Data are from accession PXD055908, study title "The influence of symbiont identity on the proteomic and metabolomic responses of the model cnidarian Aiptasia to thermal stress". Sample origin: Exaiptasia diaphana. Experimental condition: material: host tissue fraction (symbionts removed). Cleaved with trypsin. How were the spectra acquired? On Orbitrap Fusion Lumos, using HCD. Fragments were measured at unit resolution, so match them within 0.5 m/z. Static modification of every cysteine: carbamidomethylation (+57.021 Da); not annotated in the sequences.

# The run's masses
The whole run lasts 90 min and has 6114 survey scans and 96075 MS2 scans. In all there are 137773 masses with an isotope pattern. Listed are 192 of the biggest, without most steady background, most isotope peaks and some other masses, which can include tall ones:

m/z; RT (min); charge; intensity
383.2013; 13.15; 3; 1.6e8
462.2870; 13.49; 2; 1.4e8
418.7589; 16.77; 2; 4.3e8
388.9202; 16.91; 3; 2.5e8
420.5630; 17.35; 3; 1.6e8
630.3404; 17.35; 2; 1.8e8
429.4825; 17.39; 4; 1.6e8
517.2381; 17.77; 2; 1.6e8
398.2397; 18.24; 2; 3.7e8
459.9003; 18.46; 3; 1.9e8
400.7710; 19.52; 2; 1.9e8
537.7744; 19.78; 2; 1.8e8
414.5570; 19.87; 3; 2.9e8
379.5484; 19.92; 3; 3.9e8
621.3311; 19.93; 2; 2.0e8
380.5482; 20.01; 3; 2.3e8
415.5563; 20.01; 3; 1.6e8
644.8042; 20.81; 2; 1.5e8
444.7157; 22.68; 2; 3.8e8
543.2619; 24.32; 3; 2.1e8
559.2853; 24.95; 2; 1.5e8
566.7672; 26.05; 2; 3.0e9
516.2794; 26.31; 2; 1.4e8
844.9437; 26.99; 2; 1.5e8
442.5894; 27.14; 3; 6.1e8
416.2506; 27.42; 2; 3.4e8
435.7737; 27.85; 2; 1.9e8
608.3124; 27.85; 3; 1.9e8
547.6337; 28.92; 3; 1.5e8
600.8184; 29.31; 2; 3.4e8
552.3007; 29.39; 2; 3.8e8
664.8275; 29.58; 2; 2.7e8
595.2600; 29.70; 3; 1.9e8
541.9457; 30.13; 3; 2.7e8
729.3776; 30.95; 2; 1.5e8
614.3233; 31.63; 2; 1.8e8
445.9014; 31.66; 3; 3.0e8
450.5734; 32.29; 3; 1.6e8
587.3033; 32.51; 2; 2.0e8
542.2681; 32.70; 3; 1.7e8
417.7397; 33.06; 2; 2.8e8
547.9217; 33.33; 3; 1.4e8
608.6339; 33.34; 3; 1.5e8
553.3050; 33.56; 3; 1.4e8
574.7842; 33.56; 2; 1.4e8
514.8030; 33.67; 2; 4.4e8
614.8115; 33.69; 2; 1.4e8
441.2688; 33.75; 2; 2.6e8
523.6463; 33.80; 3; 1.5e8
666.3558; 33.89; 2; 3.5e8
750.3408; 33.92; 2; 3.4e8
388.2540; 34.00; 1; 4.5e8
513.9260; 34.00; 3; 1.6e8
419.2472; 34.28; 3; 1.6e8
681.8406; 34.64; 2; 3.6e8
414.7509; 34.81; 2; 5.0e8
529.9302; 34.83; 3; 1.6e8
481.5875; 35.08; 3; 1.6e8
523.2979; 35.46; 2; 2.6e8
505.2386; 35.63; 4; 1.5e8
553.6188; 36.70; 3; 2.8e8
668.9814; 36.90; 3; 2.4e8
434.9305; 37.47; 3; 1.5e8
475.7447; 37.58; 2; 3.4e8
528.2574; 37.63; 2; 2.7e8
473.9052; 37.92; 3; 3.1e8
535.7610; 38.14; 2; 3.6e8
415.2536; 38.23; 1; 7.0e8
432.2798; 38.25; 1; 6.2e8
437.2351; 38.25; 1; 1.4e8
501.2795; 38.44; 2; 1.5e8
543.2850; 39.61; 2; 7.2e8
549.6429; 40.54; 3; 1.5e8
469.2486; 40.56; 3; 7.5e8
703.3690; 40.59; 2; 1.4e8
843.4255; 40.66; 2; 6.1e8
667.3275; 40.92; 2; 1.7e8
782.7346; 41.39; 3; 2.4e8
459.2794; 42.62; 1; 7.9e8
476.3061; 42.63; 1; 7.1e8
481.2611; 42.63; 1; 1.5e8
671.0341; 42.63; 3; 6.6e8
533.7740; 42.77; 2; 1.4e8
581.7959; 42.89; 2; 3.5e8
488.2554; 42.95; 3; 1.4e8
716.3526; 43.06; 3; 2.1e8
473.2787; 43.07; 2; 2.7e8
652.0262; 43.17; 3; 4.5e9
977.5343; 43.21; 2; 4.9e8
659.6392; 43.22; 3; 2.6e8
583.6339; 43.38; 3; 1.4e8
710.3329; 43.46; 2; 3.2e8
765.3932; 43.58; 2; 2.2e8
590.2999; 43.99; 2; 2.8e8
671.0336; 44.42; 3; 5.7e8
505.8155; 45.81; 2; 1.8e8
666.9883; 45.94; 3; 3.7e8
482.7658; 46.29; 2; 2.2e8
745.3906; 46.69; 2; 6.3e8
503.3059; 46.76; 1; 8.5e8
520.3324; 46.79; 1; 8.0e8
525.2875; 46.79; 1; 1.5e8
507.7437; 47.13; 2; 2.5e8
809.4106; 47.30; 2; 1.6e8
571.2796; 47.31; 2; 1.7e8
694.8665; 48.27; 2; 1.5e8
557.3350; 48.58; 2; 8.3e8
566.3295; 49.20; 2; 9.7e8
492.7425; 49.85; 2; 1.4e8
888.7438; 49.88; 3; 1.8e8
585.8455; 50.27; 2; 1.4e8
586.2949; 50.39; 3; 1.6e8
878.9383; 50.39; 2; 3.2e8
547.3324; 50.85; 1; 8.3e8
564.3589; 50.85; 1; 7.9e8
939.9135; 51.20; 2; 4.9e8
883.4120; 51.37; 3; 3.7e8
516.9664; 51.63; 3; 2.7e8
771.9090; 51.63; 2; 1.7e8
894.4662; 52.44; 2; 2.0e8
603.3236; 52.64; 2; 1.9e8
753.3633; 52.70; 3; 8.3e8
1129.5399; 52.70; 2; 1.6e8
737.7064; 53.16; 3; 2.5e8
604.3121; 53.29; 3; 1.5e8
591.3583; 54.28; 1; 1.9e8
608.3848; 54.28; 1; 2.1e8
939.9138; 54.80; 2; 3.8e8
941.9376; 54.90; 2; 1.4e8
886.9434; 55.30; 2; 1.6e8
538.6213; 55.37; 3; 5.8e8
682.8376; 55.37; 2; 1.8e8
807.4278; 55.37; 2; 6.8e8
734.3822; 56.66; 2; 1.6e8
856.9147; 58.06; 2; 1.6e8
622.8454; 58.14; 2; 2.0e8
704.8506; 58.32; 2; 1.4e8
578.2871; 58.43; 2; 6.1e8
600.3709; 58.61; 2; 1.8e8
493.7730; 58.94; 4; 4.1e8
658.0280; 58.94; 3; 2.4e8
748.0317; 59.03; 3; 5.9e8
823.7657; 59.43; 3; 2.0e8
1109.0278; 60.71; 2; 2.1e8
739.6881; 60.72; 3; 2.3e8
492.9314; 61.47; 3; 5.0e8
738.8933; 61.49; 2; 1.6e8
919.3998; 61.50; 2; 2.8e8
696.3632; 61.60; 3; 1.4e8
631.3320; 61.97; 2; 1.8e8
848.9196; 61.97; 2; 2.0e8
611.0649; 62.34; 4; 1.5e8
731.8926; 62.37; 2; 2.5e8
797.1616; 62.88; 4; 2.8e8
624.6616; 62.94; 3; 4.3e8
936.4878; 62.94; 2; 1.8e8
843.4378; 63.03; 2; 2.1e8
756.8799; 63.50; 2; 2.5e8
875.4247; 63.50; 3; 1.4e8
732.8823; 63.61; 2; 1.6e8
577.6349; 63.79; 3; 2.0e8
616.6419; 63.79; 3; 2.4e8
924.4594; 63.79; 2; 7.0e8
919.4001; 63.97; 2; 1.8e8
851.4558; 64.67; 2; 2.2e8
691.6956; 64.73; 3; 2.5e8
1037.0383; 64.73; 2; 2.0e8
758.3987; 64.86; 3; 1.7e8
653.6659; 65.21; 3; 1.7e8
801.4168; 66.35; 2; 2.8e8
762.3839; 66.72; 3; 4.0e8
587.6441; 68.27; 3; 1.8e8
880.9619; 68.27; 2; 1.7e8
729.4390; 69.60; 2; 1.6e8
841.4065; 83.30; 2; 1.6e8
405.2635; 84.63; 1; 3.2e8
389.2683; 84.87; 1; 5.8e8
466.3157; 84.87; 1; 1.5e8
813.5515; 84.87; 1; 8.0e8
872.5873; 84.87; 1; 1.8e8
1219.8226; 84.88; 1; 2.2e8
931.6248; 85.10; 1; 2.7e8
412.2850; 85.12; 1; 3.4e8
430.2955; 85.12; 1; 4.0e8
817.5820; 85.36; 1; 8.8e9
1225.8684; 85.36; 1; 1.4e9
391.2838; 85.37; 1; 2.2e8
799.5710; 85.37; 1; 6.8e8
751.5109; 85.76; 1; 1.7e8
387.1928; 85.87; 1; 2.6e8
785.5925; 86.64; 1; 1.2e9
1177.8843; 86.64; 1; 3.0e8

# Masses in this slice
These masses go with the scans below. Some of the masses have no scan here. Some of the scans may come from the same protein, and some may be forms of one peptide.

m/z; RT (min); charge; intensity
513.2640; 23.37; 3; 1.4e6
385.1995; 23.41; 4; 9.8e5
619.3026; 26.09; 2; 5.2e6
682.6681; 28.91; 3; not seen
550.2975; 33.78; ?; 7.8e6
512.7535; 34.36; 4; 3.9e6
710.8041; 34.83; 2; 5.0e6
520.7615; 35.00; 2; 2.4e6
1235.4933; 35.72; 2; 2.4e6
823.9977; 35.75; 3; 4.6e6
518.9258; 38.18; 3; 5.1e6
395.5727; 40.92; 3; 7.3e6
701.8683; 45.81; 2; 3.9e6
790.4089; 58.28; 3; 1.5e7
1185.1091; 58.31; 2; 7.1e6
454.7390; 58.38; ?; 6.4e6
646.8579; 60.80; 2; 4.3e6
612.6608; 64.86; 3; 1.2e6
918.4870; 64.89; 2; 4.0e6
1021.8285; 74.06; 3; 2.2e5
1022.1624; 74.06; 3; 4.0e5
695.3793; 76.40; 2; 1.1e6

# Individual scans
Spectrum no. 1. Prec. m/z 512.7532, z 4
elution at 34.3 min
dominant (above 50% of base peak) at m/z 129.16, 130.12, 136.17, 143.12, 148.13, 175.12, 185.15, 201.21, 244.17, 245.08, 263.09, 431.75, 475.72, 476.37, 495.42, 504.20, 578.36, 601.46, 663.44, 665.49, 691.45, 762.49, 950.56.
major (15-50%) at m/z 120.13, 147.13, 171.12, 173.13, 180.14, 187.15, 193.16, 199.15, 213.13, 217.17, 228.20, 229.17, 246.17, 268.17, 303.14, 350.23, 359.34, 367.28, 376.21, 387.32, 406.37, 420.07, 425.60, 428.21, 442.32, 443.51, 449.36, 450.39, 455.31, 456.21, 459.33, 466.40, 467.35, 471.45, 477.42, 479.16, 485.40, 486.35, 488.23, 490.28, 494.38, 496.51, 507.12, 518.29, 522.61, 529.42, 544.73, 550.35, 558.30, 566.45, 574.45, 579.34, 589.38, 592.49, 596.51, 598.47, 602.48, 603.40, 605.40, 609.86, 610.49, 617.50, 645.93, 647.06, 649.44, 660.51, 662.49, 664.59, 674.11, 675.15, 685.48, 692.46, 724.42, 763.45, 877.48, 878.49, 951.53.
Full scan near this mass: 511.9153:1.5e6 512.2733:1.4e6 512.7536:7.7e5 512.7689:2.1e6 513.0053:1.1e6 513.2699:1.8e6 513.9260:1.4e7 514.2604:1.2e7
Suggested sequence: no confident match

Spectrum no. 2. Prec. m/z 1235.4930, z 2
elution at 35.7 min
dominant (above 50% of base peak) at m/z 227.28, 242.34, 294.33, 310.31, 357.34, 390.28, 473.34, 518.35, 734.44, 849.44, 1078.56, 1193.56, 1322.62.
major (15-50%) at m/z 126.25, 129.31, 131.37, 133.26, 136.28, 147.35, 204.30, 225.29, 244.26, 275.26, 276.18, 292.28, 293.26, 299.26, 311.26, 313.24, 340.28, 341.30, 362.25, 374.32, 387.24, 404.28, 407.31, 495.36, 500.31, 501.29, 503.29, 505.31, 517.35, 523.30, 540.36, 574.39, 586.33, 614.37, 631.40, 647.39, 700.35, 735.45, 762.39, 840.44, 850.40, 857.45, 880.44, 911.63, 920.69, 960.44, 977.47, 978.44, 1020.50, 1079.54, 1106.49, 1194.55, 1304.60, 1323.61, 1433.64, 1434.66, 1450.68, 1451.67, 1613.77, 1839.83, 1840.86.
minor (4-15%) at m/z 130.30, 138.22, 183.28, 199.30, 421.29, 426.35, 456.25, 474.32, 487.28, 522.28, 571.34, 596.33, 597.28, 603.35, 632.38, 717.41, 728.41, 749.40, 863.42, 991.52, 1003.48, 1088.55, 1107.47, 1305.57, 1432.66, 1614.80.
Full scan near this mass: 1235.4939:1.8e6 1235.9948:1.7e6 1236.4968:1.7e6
Suggested sequence: LQDCNPEYQEDTQDCTYYK
Match confidence: 0.99
Lower-ranked matches: none found
Protein: ShKT domain-containing protein (A0A913Y9P9)
Annotated peaks:
147.35 → y1
310.31 → y2
473.34 → y3
574.39 → y4
734.44 → y5
849.44 → y6
977.47 → y7
1078.56 → y8
1193.56 → y9
1322.62 → y10
1450.68 → y11
1613.77 → y12
1839.83 → y14
920.69 → y14^2
242.34 → b2
357.34 → b3
517.35 → b4
631.40 → b5
728.41 → b6
857.45 → b7
1020.50 → b8
292.28 → y2-H2O
293.26 → y2-NH3
456.25 → y3-NH3
717.41 → y5-NH3
960.44 → y7-NH3
1304.60 → y10-H2O
1432.66 → y11-H2O
225.29 → b2-NH3
340.28 → b3-NH3
500.31 → b4-NH3
614.37 → b5-NH3
840.44 → b7-NH3
1003.48 → b8-NH3
603.35 → a5
700.35 → a6
136.28 → imm Y
474.32 → y3 iso1
632.38 → b5 iso1
735.45 → y5 iso1
850.40 → y6 iso1
978.44 → y7 iso1
1079.54 → y8 iso1
1194.55 → y9 iso1
1323.61 → y10 iso1
1451.67 → y11 iso1
1614.80 → y12 iso1
1840.86 → y14 iso1

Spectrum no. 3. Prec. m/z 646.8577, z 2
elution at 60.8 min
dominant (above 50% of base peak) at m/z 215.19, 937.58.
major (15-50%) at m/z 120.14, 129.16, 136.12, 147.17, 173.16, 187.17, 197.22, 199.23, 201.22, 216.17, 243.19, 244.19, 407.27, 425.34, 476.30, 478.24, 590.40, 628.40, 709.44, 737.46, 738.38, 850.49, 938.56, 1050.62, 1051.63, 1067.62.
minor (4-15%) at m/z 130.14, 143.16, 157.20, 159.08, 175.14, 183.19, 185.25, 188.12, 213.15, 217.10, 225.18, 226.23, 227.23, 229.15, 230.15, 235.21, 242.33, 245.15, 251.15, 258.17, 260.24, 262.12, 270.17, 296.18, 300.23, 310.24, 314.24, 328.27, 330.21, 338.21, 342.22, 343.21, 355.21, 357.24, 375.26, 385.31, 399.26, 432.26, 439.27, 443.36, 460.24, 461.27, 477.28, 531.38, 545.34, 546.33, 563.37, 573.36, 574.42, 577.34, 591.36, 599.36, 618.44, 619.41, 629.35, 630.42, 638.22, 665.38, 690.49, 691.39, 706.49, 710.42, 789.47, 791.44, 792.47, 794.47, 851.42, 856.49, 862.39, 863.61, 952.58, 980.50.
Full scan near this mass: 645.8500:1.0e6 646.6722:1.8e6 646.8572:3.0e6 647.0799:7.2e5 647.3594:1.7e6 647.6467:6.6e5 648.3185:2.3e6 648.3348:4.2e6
Suggested sequence: EIISIFNTDIK
Match confidence: 0.99
Lower-ranked matches: none found
Protein: Alpha-mannosidase (A0A913Y150)
Annotated peaks:
147.17 → y1
260.24 → y2
375.26 → y3
476.30 → y4
590.40 → y5
737.46 → y6
850.49 → y7
937.58 → y8
1050.62 → y9
243.19 → b2
443.36 → b4
129.16 → y1-H2O
357.24 → y3-H2O
225.18 → b2-H2O
338.21 → b3-H2O
425.34 → b4-H2O
215.19 → a2
328.27 → a3
573.36 → y5-NH3 or y10-H2O^2
120.14 → imm F
591.36 → y5 iso1
738.38 → y6 iso1
851.42 → y7 iso1
938.56 → y8 iso1
1051.63 → y9 iso1

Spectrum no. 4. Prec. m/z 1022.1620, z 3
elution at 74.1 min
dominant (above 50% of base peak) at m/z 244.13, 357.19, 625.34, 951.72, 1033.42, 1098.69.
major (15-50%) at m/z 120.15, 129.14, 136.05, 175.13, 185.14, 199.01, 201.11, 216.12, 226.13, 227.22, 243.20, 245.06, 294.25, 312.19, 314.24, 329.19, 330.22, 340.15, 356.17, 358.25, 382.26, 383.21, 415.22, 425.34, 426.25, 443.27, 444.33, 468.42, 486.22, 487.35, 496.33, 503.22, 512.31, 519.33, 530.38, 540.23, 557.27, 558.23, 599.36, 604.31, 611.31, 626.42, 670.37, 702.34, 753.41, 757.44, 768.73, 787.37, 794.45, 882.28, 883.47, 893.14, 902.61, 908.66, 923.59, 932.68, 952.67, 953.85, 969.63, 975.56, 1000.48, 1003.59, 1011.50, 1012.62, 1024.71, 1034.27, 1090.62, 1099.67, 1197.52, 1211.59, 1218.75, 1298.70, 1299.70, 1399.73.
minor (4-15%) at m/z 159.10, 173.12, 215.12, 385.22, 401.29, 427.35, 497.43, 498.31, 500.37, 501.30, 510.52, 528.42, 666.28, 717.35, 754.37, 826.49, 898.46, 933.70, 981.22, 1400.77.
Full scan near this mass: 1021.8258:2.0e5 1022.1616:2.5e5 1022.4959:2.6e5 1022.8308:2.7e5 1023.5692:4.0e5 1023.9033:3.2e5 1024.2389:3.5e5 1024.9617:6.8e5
Suggested sequence: NEIEAIESIYPEEFTSISEEKPFSFK isolated at M+1
Match confidence: 0.99
Lower-ranked matches: none found
Protein: RWD domain-containing protein (A0A913Y0R9)
Annotated peaks:
294.25 → y2
528.42 → y4
625.34 → y5
753.41 → y6
1011.50 → y8
1098.69 → y9
1211.59 → y10
1298.70 → y11
1399.73 → y12
951.72 → y16^2
1033.42 → y17^2
1197.52 → y20^2
244.13 → b2
357.19 → b3
486.22 → b4
557.27 → b5
670.37 → b6
129.14 → y1-H2O
226.13 → b2-H2O
340.15 → b3-NH3
540.23 → b5-NH3
216.12 → a2
329.19 → a3
120.15 → imm F
136.05 → imm Y
358.25 → b3 iso1
558.23 → b5 iso1
754.37 → y6 iso1
1099.67 → y9 iso1
1299.70 → y11 iso1
1400.77 → y12 iso1

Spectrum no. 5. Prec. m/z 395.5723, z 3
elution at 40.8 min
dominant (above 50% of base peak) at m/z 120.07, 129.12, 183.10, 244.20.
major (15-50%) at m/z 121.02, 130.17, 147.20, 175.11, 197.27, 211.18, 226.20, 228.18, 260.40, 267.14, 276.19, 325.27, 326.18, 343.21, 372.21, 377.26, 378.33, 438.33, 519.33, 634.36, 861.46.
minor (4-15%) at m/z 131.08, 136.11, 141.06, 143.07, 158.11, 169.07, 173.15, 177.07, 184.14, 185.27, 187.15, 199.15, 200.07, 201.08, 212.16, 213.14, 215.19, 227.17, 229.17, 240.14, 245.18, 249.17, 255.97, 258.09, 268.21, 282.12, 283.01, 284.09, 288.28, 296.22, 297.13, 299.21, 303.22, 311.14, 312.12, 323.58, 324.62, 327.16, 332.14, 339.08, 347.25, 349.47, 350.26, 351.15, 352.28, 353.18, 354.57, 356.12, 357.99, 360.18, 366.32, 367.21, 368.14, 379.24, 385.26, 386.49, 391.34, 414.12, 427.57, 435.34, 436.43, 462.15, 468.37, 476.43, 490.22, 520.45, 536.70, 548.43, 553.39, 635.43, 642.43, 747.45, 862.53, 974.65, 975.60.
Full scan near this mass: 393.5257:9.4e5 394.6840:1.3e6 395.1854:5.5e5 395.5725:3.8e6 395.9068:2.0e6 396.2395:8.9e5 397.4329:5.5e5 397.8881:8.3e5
Suggested sequence: IPLNIDFKPK
Match confidence: 0.99
Lower-ranked matches: none found
Protein: Nuclear migration protein nudC (A0A913XGV6)
Annotated peaks:
147.20 → y1
244.20 → y2
372.21 → y3
519.33 → y4
260.40 → y4^2
634.36 → y5
747.45 → y6
861.46 → y7
974.65 → y8
211.18 → b2
438.33 → b4
276.19 → b5^2
129.12 → y1-H2O
226.20 → y2-H2O
183.10 → a2
296.22 → a3
120.07 → imm F
520.45 → y4 iso1
635.43 → y5 iso1
862.53 → y7 iso1
975.60 → y8 iso1

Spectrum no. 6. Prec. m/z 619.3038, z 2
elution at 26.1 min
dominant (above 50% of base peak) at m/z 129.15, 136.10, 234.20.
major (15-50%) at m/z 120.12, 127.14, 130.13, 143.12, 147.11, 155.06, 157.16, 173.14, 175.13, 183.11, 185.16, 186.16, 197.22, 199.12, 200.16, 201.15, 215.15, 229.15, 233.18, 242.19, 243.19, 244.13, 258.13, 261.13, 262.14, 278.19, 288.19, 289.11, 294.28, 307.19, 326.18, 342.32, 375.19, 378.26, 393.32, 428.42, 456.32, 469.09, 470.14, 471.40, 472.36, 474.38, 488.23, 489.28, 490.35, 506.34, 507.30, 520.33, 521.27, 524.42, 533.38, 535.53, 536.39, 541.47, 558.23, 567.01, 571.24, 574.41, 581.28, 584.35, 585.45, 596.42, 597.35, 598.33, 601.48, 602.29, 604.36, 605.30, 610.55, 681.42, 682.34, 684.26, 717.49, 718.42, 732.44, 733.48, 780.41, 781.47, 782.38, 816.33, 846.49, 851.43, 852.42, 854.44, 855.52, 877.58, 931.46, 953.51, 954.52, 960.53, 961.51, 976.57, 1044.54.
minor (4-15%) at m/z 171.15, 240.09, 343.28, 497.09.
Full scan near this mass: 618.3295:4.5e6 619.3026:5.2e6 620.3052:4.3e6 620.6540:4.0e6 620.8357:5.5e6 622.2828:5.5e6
Suggested sequence: YNNNLLQACK
Match confidence: 0.99
Lower-ranked matches: none found
Protein: Alpha-mannosidase (A0A913Y150)
Annotated peaks:
147.11 → y1
307.19 → y2
378.26 → y3
506.34 → y4
846.49 → y7
960.53 → y8
278.19 → b2
931.46 → b8
129.15 → y1-H2O
261.13 → b2-NH3
375.19 → b3-NH3
488.23 → b4-H2O
489.28 → b4-NH3 or y4-NH3
732.44 → y6 or b6
610.55 → prec-H2O^2
507.30 → y4 iso1
961.51 → y8 iso1

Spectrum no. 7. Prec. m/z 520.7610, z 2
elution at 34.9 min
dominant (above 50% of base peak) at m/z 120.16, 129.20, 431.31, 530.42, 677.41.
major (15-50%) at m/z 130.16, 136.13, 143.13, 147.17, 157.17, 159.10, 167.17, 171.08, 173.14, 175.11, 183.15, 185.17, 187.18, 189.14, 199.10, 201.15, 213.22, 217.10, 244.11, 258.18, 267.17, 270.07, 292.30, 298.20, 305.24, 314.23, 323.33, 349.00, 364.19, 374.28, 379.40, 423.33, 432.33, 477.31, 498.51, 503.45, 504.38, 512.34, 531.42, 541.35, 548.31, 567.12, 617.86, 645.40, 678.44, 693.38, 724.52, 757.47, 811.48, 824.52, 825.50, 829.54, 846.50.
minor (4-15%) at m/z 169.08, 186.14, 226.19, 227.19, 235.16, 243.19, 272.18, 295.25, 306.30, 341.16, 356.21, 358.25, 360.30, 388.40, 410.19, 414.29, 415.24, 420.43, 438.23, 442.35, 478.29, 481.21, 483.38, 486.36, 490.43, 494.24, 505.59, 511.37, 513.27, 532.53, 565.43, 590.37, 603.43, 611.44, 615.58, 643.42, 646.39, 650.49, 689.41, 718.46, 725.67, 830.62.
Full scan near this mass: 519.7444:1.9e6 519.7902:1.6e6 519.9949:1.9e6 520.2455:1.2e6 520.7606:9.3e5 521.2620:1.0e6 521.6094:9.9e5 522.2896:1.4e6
Suggested sequence: TDFFVGAQR
Match confidence: 0.99
Lower-ranked matches: none found
Protein: Nuclear migration protein nudC (A0A913XGV6)
Annotated peaks:
175.11 → y1
374.28 → y3
431.31 → y4
530.42 → y5
677.41 → y6
824.52 → y7
217.10 → b2
364.19 → b3
157.17 → y1-H2O
356.21 → y3-H2O
414.29 → y4-NH3
199.10 → b2-H2O
189.14 → a2
120.16 → imm F
432.33 → y4 iso1
531.42 → y5 iso1
678.44 → y6 iso1
825.50 → y7 iso1

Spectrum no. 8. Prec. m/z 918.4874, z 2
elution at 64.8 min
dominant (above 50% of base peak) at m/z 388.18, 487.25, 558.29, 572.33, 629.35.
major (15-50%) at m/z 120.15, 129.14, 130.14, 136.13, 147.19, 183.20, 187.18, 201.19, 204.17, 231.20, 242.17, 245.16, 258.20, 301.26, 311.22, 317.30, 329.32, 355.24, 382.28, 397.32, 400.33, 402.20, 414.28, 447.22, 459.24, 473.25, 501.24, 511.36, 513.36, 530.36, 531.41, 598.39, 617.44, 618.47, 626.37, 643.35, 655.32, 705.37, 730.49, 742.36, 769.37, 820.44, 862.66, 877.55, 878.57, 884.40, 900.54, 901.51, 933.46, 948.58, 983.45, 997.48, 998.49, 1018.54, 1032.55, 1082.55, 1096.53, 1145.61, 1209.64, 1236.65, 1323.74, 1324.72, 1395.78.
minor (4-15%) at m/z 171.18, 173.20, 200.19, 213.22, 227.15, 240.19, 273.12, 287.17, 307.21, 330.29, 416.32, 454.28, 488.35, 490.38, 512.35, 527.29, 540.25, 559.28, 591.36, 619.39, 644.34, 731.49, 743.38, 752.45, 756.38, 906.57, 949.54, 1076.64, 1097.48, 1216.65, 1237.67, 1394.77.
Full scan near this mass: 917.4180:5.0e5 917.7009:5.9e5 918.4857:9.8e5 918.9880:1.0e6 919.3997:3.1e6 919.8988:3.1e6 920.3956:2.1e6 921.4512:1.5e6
Suggested sequence: LSIGAASCQAFISNVLGK
Match confidence: 0.99
Lower-ranked matches: none found
Protein: a variant or close relative of Alpha-mannosidase (A0A913Y150)
Annotated peaks:
147.19 → y1
204.17 → y2
317.30 → y3
416.32 → y4
530.36 → y5
617.44 → y6
730.49 → y7
877.55 → y8
948.58 → y9
1076.64 → y10
1236.65 → y11
1323.74 → y12
1394.77 → y13
201.19 → b2
513.36 → b6
129.14 → y1-H2O
187.18 → y2-NH3
183.20 → b2-H2O
742.36 → b8-H2O
173.20 → a2
414.28 → a5
120.15 → imm F
618.47 → y6 iso1
731.49 → y7 iso1
743.38 → b8-H2O iso1
878.57 → y8 iso1
949.54 → y9 iso1
1237.67 → y11 iso1
1324.72 → y12 iso1

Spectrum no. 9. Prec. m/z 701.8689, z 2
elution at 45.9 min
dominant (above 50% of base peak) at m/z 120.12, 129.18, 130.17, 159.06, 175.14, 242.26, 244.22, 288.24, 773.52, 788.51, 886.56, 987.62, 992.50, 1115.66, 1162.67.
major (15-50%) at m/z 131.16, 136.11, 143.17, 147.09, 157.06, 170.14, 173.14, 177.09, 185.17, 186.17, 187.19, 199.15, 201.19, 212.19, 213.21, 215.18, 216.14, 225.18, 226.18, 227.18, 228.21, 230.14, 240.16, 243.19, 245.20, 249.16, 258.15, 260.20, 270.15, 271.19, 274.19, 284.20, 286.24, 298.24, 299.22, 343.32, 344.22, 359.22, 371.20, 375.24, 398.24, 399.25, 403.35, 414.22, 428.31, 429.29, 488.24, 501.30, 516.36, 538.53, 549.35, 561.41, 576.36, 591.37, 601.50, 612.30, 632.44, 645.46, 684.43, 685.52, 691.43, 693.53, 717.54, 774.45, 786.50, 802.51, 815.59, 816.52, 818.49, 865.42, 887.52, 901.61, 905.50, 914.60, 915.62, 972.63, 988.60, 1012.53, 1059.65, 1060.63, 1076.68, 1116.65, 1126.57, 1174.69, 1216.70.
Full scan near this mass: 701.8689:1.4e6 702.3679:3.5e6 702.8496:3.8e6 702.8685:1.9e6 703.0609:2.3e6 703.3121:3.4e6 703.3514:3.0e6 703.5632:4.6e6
Suggested sequence: WTQTLQEIEVR
Match confidence: 0.99
Lower-ranked matches: none found
Protein: Nuclear migration protein nudC (A0A913XGV6)
Annotated peaks:
175.14 → y1
274.19 → y2
403.35 → y3
516.36 → y4
645.46 → y5
773.52 → y6
886.56 → y7
987.62 → y8
1115.66 → y9
1216.70 → y10
288.24 → b2
270.15 → b2-H2O
398.24 → b3-H2O
612.30 → b5-H2O
260.20 → a2
972.63 → a8
774.45 → y6 iso1
988.60 → y8 iso1
1116.65 → y9 iso1

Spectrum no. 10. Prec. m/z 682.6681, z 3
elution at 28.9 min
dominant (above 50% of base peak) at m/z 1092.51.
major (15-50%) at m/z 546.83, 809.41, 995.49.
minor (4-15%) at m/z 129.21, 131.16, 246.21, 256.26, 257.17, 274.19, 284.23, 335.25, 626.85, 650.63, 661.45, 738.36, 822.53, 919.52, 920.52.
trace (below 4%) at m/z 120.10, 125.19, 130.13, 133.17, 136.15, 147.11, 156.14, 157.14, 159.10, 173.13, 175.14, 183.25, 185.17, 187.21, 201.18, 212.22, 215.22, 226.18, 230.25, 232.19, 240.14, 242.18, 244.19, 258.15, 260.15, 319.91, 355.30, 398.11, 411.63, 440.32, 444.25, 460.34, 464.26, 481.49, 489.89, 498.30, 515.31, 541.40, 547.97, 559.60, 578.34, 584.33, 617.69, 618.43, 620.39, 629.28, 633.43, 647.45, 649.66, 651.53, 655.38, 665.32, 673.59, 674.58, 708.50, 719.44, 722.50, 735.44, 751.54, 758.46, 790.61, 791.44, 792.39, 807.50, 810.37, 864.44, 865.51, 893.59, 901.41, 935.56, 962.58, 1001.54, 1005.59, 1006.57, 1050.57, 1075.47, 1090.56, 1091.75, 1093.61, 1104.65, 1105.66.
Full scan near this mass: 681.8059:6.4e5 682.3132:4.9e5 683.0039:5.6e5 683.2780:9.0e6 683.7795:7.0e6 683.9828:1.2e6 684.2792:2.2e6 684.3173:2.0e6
Suggested sequence: VRDGLPLAASM[Oxidation]PSDQETSR
Match confidence: 0.99
Lower-ranked matches: none found
Protein: Vesicle-trafficking protein SEC22b (A0A913XLC9)
Annotated peaks:
175.14 → y1
919.52 → y8
809.41 → y15^2
256.26 → b2
541.40 → b5
751.54 → b7
893.59 → b9
157.14 → y1-H2O
920.52 → y8 iso1

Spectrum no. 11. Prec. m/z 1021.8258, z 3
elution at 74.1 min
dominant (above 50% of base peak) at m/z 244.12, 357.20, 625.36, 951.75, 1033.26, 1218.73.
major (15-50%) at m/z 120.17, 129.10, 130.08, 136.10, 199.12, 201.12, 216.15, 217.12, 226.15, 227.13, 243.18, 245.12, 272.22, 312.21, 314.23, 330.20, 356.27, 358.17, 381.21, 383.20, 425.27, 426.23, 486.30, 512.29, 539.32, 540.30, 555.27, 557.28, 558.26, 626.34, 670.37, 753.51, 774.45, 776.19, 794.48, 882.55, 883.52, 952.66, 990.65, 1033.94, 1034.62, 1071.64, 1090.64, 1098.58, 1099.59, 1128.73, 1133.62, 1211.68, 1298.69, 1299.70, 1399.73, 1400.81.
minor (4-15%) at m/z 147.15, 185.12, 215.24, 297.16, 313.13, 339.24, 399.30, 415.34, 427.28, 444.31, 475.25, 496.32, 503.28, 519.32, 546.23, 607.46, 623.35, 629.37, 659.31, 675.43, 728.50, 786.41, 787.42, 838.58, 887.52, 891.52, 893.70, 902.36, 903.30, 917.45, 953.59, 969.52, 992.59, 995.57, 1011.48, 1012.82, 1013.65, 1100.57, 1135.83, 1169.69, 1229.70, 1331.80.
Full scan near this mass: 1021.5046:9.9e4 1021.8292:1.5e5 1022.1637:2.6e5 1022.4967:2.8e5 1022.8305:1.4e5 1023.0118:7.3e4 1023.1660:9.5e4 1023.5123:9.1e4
Suggested sequence: NEIEAIESIYPEEFTSISEEKPFSFK
Match confidence: 0.99
Lower-ranked matches: none found
Protein: RWD domain-containing protein (A0A913Y0R9)
Annotated peaks:
147.15 → y1
381.21 → y3
625.36 → y5
753.51 → y6
882.55 → y7
1011.48 → y8
1098.58 → y9
1211.68 → y10
1298.69 → y11
1399.73 → y12
838.58 → y14^2
951.75 → y16^2
1033.26 → y17^2
244.12 → b2
357.20 → b3
486.30 → b4
557.28 → b5
670.37 → b6
883.52 → b15^2
129.10 → y1-H2O
226.15 → b2-H2O
227.13 → b2-NH3
339.24 → b3-H2O
540.30 → b5-NH3
216.15 → a2
120.17 → imm F
136.10 → imm Y
358.17 → b3 iso1
558.26 → b5 iso1
626.34 → y5 iso1
1099.59 → y9 iso1
1299.70 → y11 iso1
1400.81 → y12 iso1

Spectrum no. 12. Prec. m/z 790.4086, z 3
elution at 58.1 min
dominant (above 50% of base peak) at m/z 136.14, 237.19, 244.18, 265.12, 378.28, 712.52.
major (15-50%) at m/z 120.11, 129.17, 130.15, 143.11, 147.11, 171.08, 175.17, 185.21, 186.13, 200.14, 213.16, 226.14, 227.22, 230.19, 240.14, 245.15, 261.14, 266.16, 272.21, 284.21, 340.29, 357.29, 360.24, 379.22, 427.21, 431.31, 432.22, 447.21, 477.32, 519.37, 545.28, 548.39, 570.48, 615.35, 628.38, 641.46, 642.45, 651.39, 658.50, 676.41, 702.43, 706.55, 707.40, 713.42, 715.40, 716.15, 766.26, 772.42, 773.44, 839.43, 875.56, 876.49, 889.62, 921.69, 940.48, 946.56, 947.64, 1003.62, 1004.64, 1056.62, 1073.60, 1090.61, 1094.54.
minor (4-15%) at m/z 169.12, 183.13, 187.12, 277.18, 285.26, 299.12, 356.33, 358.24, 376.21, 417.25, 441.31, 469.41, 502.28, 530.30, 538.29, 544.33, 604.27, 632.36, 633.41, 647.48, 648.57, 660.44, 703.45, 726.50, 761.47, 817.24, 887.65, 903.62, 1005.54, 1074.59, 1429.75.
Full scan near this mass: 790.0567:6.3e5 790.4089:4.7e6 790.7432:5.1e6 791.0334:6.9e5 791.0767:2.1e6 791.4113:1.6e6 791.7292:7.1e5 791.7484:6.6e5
Suggested sequence: TYIVAQYTPAGNSGAYAANVLPK
Match confidence: 0.99
Lower-ranked matches: none found
Protein: ShKT domain-containing protein (A0A913Y9P9)
Annotated peaks:
147.11 → y1
244.18 → y2
357.29 → y3
570.48 → y5
641.46 → y6
712.52 → y7
875.56 → y8
946.56 → y9
1003.62 → y10
502.28 → y10^2
1429.75 → y15
715.40 → y15^2
766.26 → y16^2
265.12 → b2
378.28 → b3
477.32 → b4
548.39 → b5
676.41 → b6
839.43 → b7
940.48 → b8
129.17 → y1-H2O
340.29 → y3-NH3
360.24 → b3-H2O
530.30 → b5-H2O
237.19 → a2
1090.61 → y11 or b10-H2O
136.14 → imm Y
379.22 → b3 iso1
713.42 → y7 iso1
876.49 → y8 iso1
947.64 → y9 iso1
1004.64 → y10 iso1

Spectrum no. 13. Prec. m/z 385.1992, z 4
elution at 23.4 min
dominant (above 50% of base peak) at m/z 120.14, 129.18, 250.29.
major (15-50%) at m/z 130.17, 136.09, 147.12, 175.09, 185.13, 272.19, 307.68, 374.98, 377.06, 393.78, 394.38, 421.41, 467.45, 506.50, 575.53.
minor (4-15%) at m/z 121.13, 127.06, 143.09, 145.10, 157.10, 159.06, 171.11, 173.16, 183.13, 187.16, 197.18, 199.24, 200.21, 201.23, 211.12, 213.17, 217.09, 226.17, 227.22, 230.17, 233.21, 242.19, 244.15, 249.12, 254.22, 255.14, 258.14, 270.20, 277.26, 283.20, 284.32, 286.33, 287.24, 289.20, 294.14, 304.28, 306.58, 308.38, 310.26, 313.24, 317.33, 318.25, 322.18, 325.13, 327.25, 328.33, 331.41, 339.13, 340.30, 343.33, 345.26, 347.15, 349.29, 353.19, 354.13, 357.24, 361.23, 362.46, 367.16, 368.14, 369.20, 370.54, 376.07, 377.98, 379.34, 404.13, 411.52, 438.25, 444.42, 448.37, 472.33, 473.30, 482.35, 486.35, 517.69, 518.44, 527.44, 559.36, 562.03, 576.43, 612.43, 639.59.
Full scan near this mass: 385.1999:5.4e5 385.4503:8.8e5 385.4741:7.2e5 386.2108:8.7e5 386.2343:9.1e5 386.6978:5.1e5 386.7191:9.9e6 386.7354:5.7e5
Suggested sequence: FIKDTFGDDARPR
Match confidence: 0.99
Lower-ranked matches: none found
Protein: Alpha-mannosidase (A0A913Y150)
Annotated peaks:
175.09 → y1
272.19 → y2
250.29 → y4^2
393.78 → y7^2
467.45 → y8^2
575.53 → y10^2
233.21 → a2
361.23 → a3
120.14 → imm F

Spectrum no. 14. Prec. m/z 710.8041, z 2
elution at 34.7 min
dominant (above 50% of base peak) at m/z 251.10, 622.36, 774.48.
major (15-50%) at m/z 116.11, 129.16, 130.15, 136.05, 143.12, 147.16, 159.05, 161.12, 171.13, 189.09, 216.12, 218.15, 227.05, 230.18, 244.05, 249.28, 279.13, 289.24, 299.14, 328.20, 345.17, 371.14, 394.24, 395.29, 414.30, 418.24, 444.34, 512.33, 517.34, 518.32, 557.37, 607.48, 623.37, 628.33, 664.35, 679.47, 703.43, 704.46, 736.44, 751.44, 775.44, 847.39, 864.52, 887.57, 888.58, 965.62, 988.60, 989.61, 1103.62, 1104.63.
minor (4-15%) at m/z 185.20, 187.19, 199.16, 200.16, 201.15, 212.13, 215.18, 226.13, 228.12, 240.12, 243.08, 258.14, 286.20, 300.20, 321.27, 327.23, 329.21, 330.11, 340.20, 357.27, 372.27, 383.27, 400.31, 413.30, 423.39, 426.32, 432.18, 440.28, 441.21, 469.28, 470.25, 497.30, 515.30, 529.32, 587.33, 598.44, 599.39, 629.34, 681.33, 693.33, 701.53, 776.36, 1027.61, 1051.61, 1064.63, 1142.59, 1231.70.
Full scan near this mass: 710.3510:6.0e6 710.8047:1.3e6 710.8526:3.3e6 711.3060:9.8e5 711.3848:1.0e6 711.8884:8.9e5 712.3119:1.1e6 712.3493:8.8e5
Suggested sequence: DYDYQNPGFSSK
Match confidence: 0.99
Lower-ranked matches: none found
Protein: ShKT domain-containing protein (A0A913Y9P9)
Annotated peaks:
147.16 → y1
321.27 → y3
622.36 → y6
736.44 → y7
864.52 → y8
1027.61 → y9
1142.59 → y10
279.13 → b2
394.24 → b3
557.37 → b4
129.16 → y1-H2O
251.10 → a2
529.32 → a4
136.05 → imm Y
623.37 → y6 iso1

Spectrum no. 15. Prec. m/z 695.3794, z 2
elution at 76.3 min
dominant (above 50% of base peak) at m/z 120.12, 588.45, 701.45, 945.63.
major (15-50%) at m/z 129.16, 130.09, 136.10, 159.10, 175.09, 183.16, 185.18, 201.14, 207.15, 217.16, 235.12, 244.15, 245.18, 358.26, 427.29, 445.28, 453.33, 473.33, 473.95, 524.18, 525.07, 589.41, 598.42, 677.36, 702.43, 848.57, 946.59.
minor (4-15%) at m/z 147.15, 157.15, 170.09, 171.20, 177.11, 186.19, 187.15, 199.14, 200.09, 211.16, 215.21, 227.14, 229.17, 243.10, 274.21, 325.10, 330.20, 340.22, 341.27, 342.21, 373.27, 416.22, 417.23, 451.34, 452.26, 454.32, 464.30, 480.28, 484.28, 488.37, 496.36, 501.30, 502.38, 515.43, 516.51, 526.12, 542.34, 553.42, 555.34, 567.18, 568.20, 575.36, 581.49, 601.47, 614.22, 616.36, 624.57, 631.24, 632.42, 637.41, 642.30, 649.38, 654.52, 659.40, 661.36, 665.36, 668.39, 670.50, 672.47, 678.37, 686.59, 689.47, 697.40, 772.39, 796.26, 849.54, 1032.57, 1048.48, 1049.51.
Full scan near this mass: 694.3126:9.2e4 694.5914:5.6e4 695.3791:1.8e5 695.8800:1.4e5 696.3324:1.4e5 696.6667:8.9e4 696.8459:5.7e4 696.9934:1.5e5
Suggested sequence: [Gln->pyro-Glu]-QVFSPFISQVVR
Match confidence: 0.99
Lower-ranked matches: none found
Protein: Alpha-mannosidase (A0A913Y150)
Annotated peaks:
175.09 → y1
274.21 → y2
373.27 → y3
501.30 → y4
588.45 → y5
701.45 → y6
848.57 → y7
945.63 → y8
1032.57 → y9
211.16 → b2
358.26 → b3
445.28 → b4
542.34 → b5
689.47 → b6
157.15 → y1-H2O
340.22 → b3-H2O
427.29 → b4-H2O
183.16 → a2
330.20 → a3
686.59 → prec-H2O^2
120.12 → imm F
589.41 → y5 iso1
702.43 → y6 iso1
849.54 → y7 iso1
946.59 → y8 iso1

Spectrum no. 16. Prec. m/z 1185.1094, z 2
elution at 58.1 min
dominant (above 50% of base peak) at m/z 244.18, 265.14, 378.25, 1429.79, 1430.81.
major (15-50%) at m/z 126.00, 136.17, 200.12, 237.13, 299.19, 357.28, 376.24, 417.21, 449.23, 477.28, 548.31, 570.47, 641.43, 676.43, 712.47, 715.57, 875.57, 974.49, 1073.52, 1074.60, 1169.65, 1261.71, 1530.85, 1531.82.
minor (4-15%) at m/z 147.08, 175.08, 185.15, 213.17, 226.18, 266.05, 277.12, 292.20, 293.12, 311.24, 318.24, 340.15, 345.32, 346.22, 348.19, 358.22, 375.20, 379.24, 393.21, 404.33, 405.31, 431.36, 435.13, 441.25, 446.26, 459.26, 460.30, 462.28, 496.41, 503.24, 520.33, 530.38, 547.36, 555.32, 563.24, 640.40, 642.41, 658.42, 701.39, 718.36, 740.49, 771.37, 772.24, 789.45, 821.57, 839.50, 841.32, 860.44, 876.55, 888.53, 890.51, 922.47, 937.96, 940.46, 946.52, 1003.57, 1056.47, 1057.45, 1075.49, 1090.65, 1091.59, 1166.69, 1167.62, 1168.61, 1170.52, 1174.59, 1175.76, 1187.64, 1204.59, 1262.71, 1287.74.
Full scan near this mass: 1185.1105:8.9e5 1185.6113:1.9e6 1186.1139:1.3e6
The same neutral mass as scan 12, in a different charge state and at about the same time. The peaks in common include scan 12's y5, y6, y7, y8, y9, y10, y15 and y15^2.
Suggested sequence: TYIVAQYTPAGNSGAYAANVLPK
Match confidence: 0.99
Lower-ranked matches: none found
Protein: ShKT domain-containing protein (A0A913Y9P9)
Annotated peaks:
147.08 → y1
244.18 → y2
357.28 → y3
570.47 → y5
641.43 → y6
712.47 → y7
875.57 → y8
946.52 → y9
1003.57 → y10
1090.65 → y11
1204.59 → y12
1261.71 → y13
1429.79 → y15
715.57 → y15^2
1530.85 → y16
265.14 → b2
378.25 → b3
477.28 → b4
548.31 → b5
676.43 → b6
839.50 → b7
940.46 → b8
226.18 → y2-H2O
1187.64 → y12-NH3
459.26 → b4-H2O
530.38 → b5-H2O
658.42 → b6-H2O
922.47 → b8-H2O
237.13 → a2
449.23 → a4
520.33 → a5
136.17 → imm Y
379.24 → b3 iso1
642.41 → y6 iso1
876.55 → y8 iso1
1262.71 → y13 iso1
1430.81 → y15 iso1
1531.82 → y16 iso1

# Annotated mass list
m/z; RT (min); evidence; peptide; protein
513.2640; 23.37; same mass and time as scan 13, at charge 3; FIKDTFGDDARPR; Alpha-mannosidase (A0A913Y150)
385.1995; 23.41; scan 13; FIKDTFGDDARPR; Alpha-mannosidase (A0A913Y150)
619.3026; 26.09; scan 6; YNNNLLQACK; Alpha-mannosidase (A0A913Y150)
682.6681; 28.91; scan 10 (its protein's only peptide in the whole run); VRDGLPLAASM[Oxidation]PSDQETSR; Vesicle-trafficking protein SEC22b (A0A913XLC9) (rests on one peptide)
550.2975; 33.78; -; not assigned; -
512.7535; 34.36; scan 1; not assigned; -
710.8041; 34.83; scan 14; DYDYQNPGFSSK; ShKT domain-containing protein (A0A913Y9P9)
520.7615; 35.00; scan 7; TDFFVGAQR; Nuclear migration protein nudC (A0A913XGV6)
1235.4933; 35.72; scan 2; LQDCNPEYQEDTQDCTYYK; ShKT domain-containing protein (A0A913Y9P9)
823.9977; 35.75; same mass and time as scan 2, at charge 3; LQDCNPEYQEDTQDCTYYK; ShKT domain-containing protein (A0A913Y9P9)
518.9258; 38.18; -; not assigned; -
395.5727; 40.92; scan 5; IPLNIDFKPK; Nuclear migration protein nudC (A0A913XGV6)
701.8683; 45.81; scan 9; WTQTLQEIEVR; Nuclear migration protein nudC (A0A913XGV6)
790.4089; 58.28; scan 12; TYIVAQYTPAGNSGAYAANVLPK; ShKT domain-containing protein (A0A913Y9P9)
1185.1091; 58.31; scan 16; TYIVAQYTPAGNSGAYAANVLPK; ShKT domain-containing protein (A0A913Y9P9)
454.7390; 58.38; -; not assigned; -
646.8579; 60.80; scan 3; EIISIFNTDIK; Alpha-mannosidase (A0A913Y150)
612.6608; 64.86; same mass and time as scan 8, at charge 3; LSIGAASCQAFISNVLGK; a variant or close relative of Alpha-mannosidase (A0A913Y150)
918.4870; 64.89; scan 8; LSIGAASCQAFISNVLGK; a variant or close relative of Alpha-mannosidase (A0A913Y150)
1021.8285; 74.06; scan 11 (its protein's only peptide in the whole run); NEIEAIESIYPEEFTSISEEKPFSFK; RWD domain-containing protein (A0A913Y0R9) (rests on one peptide)
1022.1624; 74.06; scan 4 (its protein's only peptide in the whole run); NEIEAIESIYPEEFTSISEEKPFSFK isolated at M+1; RWD domain-containing protein (A0A913Y0R9) (rests on one peptide)
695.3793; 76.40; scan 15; [Gln->pyro-Glu]-QVFSPFISQVVR; Alpha-mannosidase (A0A913Y150)

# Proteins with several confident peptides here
- Scans 2, 12, 14 and 16: 3 peptides of ShKT domain-containing protein (A0A913Y9P9). These scans cover residues 16-34, 167-178 and 209-231 of its 233 residues.
- Scans 3, 6, 8, 13 and 15: 5 peptides of Alpha-mannosidase (A0A913Y150) or of its close relatives.
- Scans 5, 7 and 9: 3 peptides of Nuclear migration protein nudC (A0A913XGV6). These scans cover residues 39-47 and 165-185 of its 321 residues.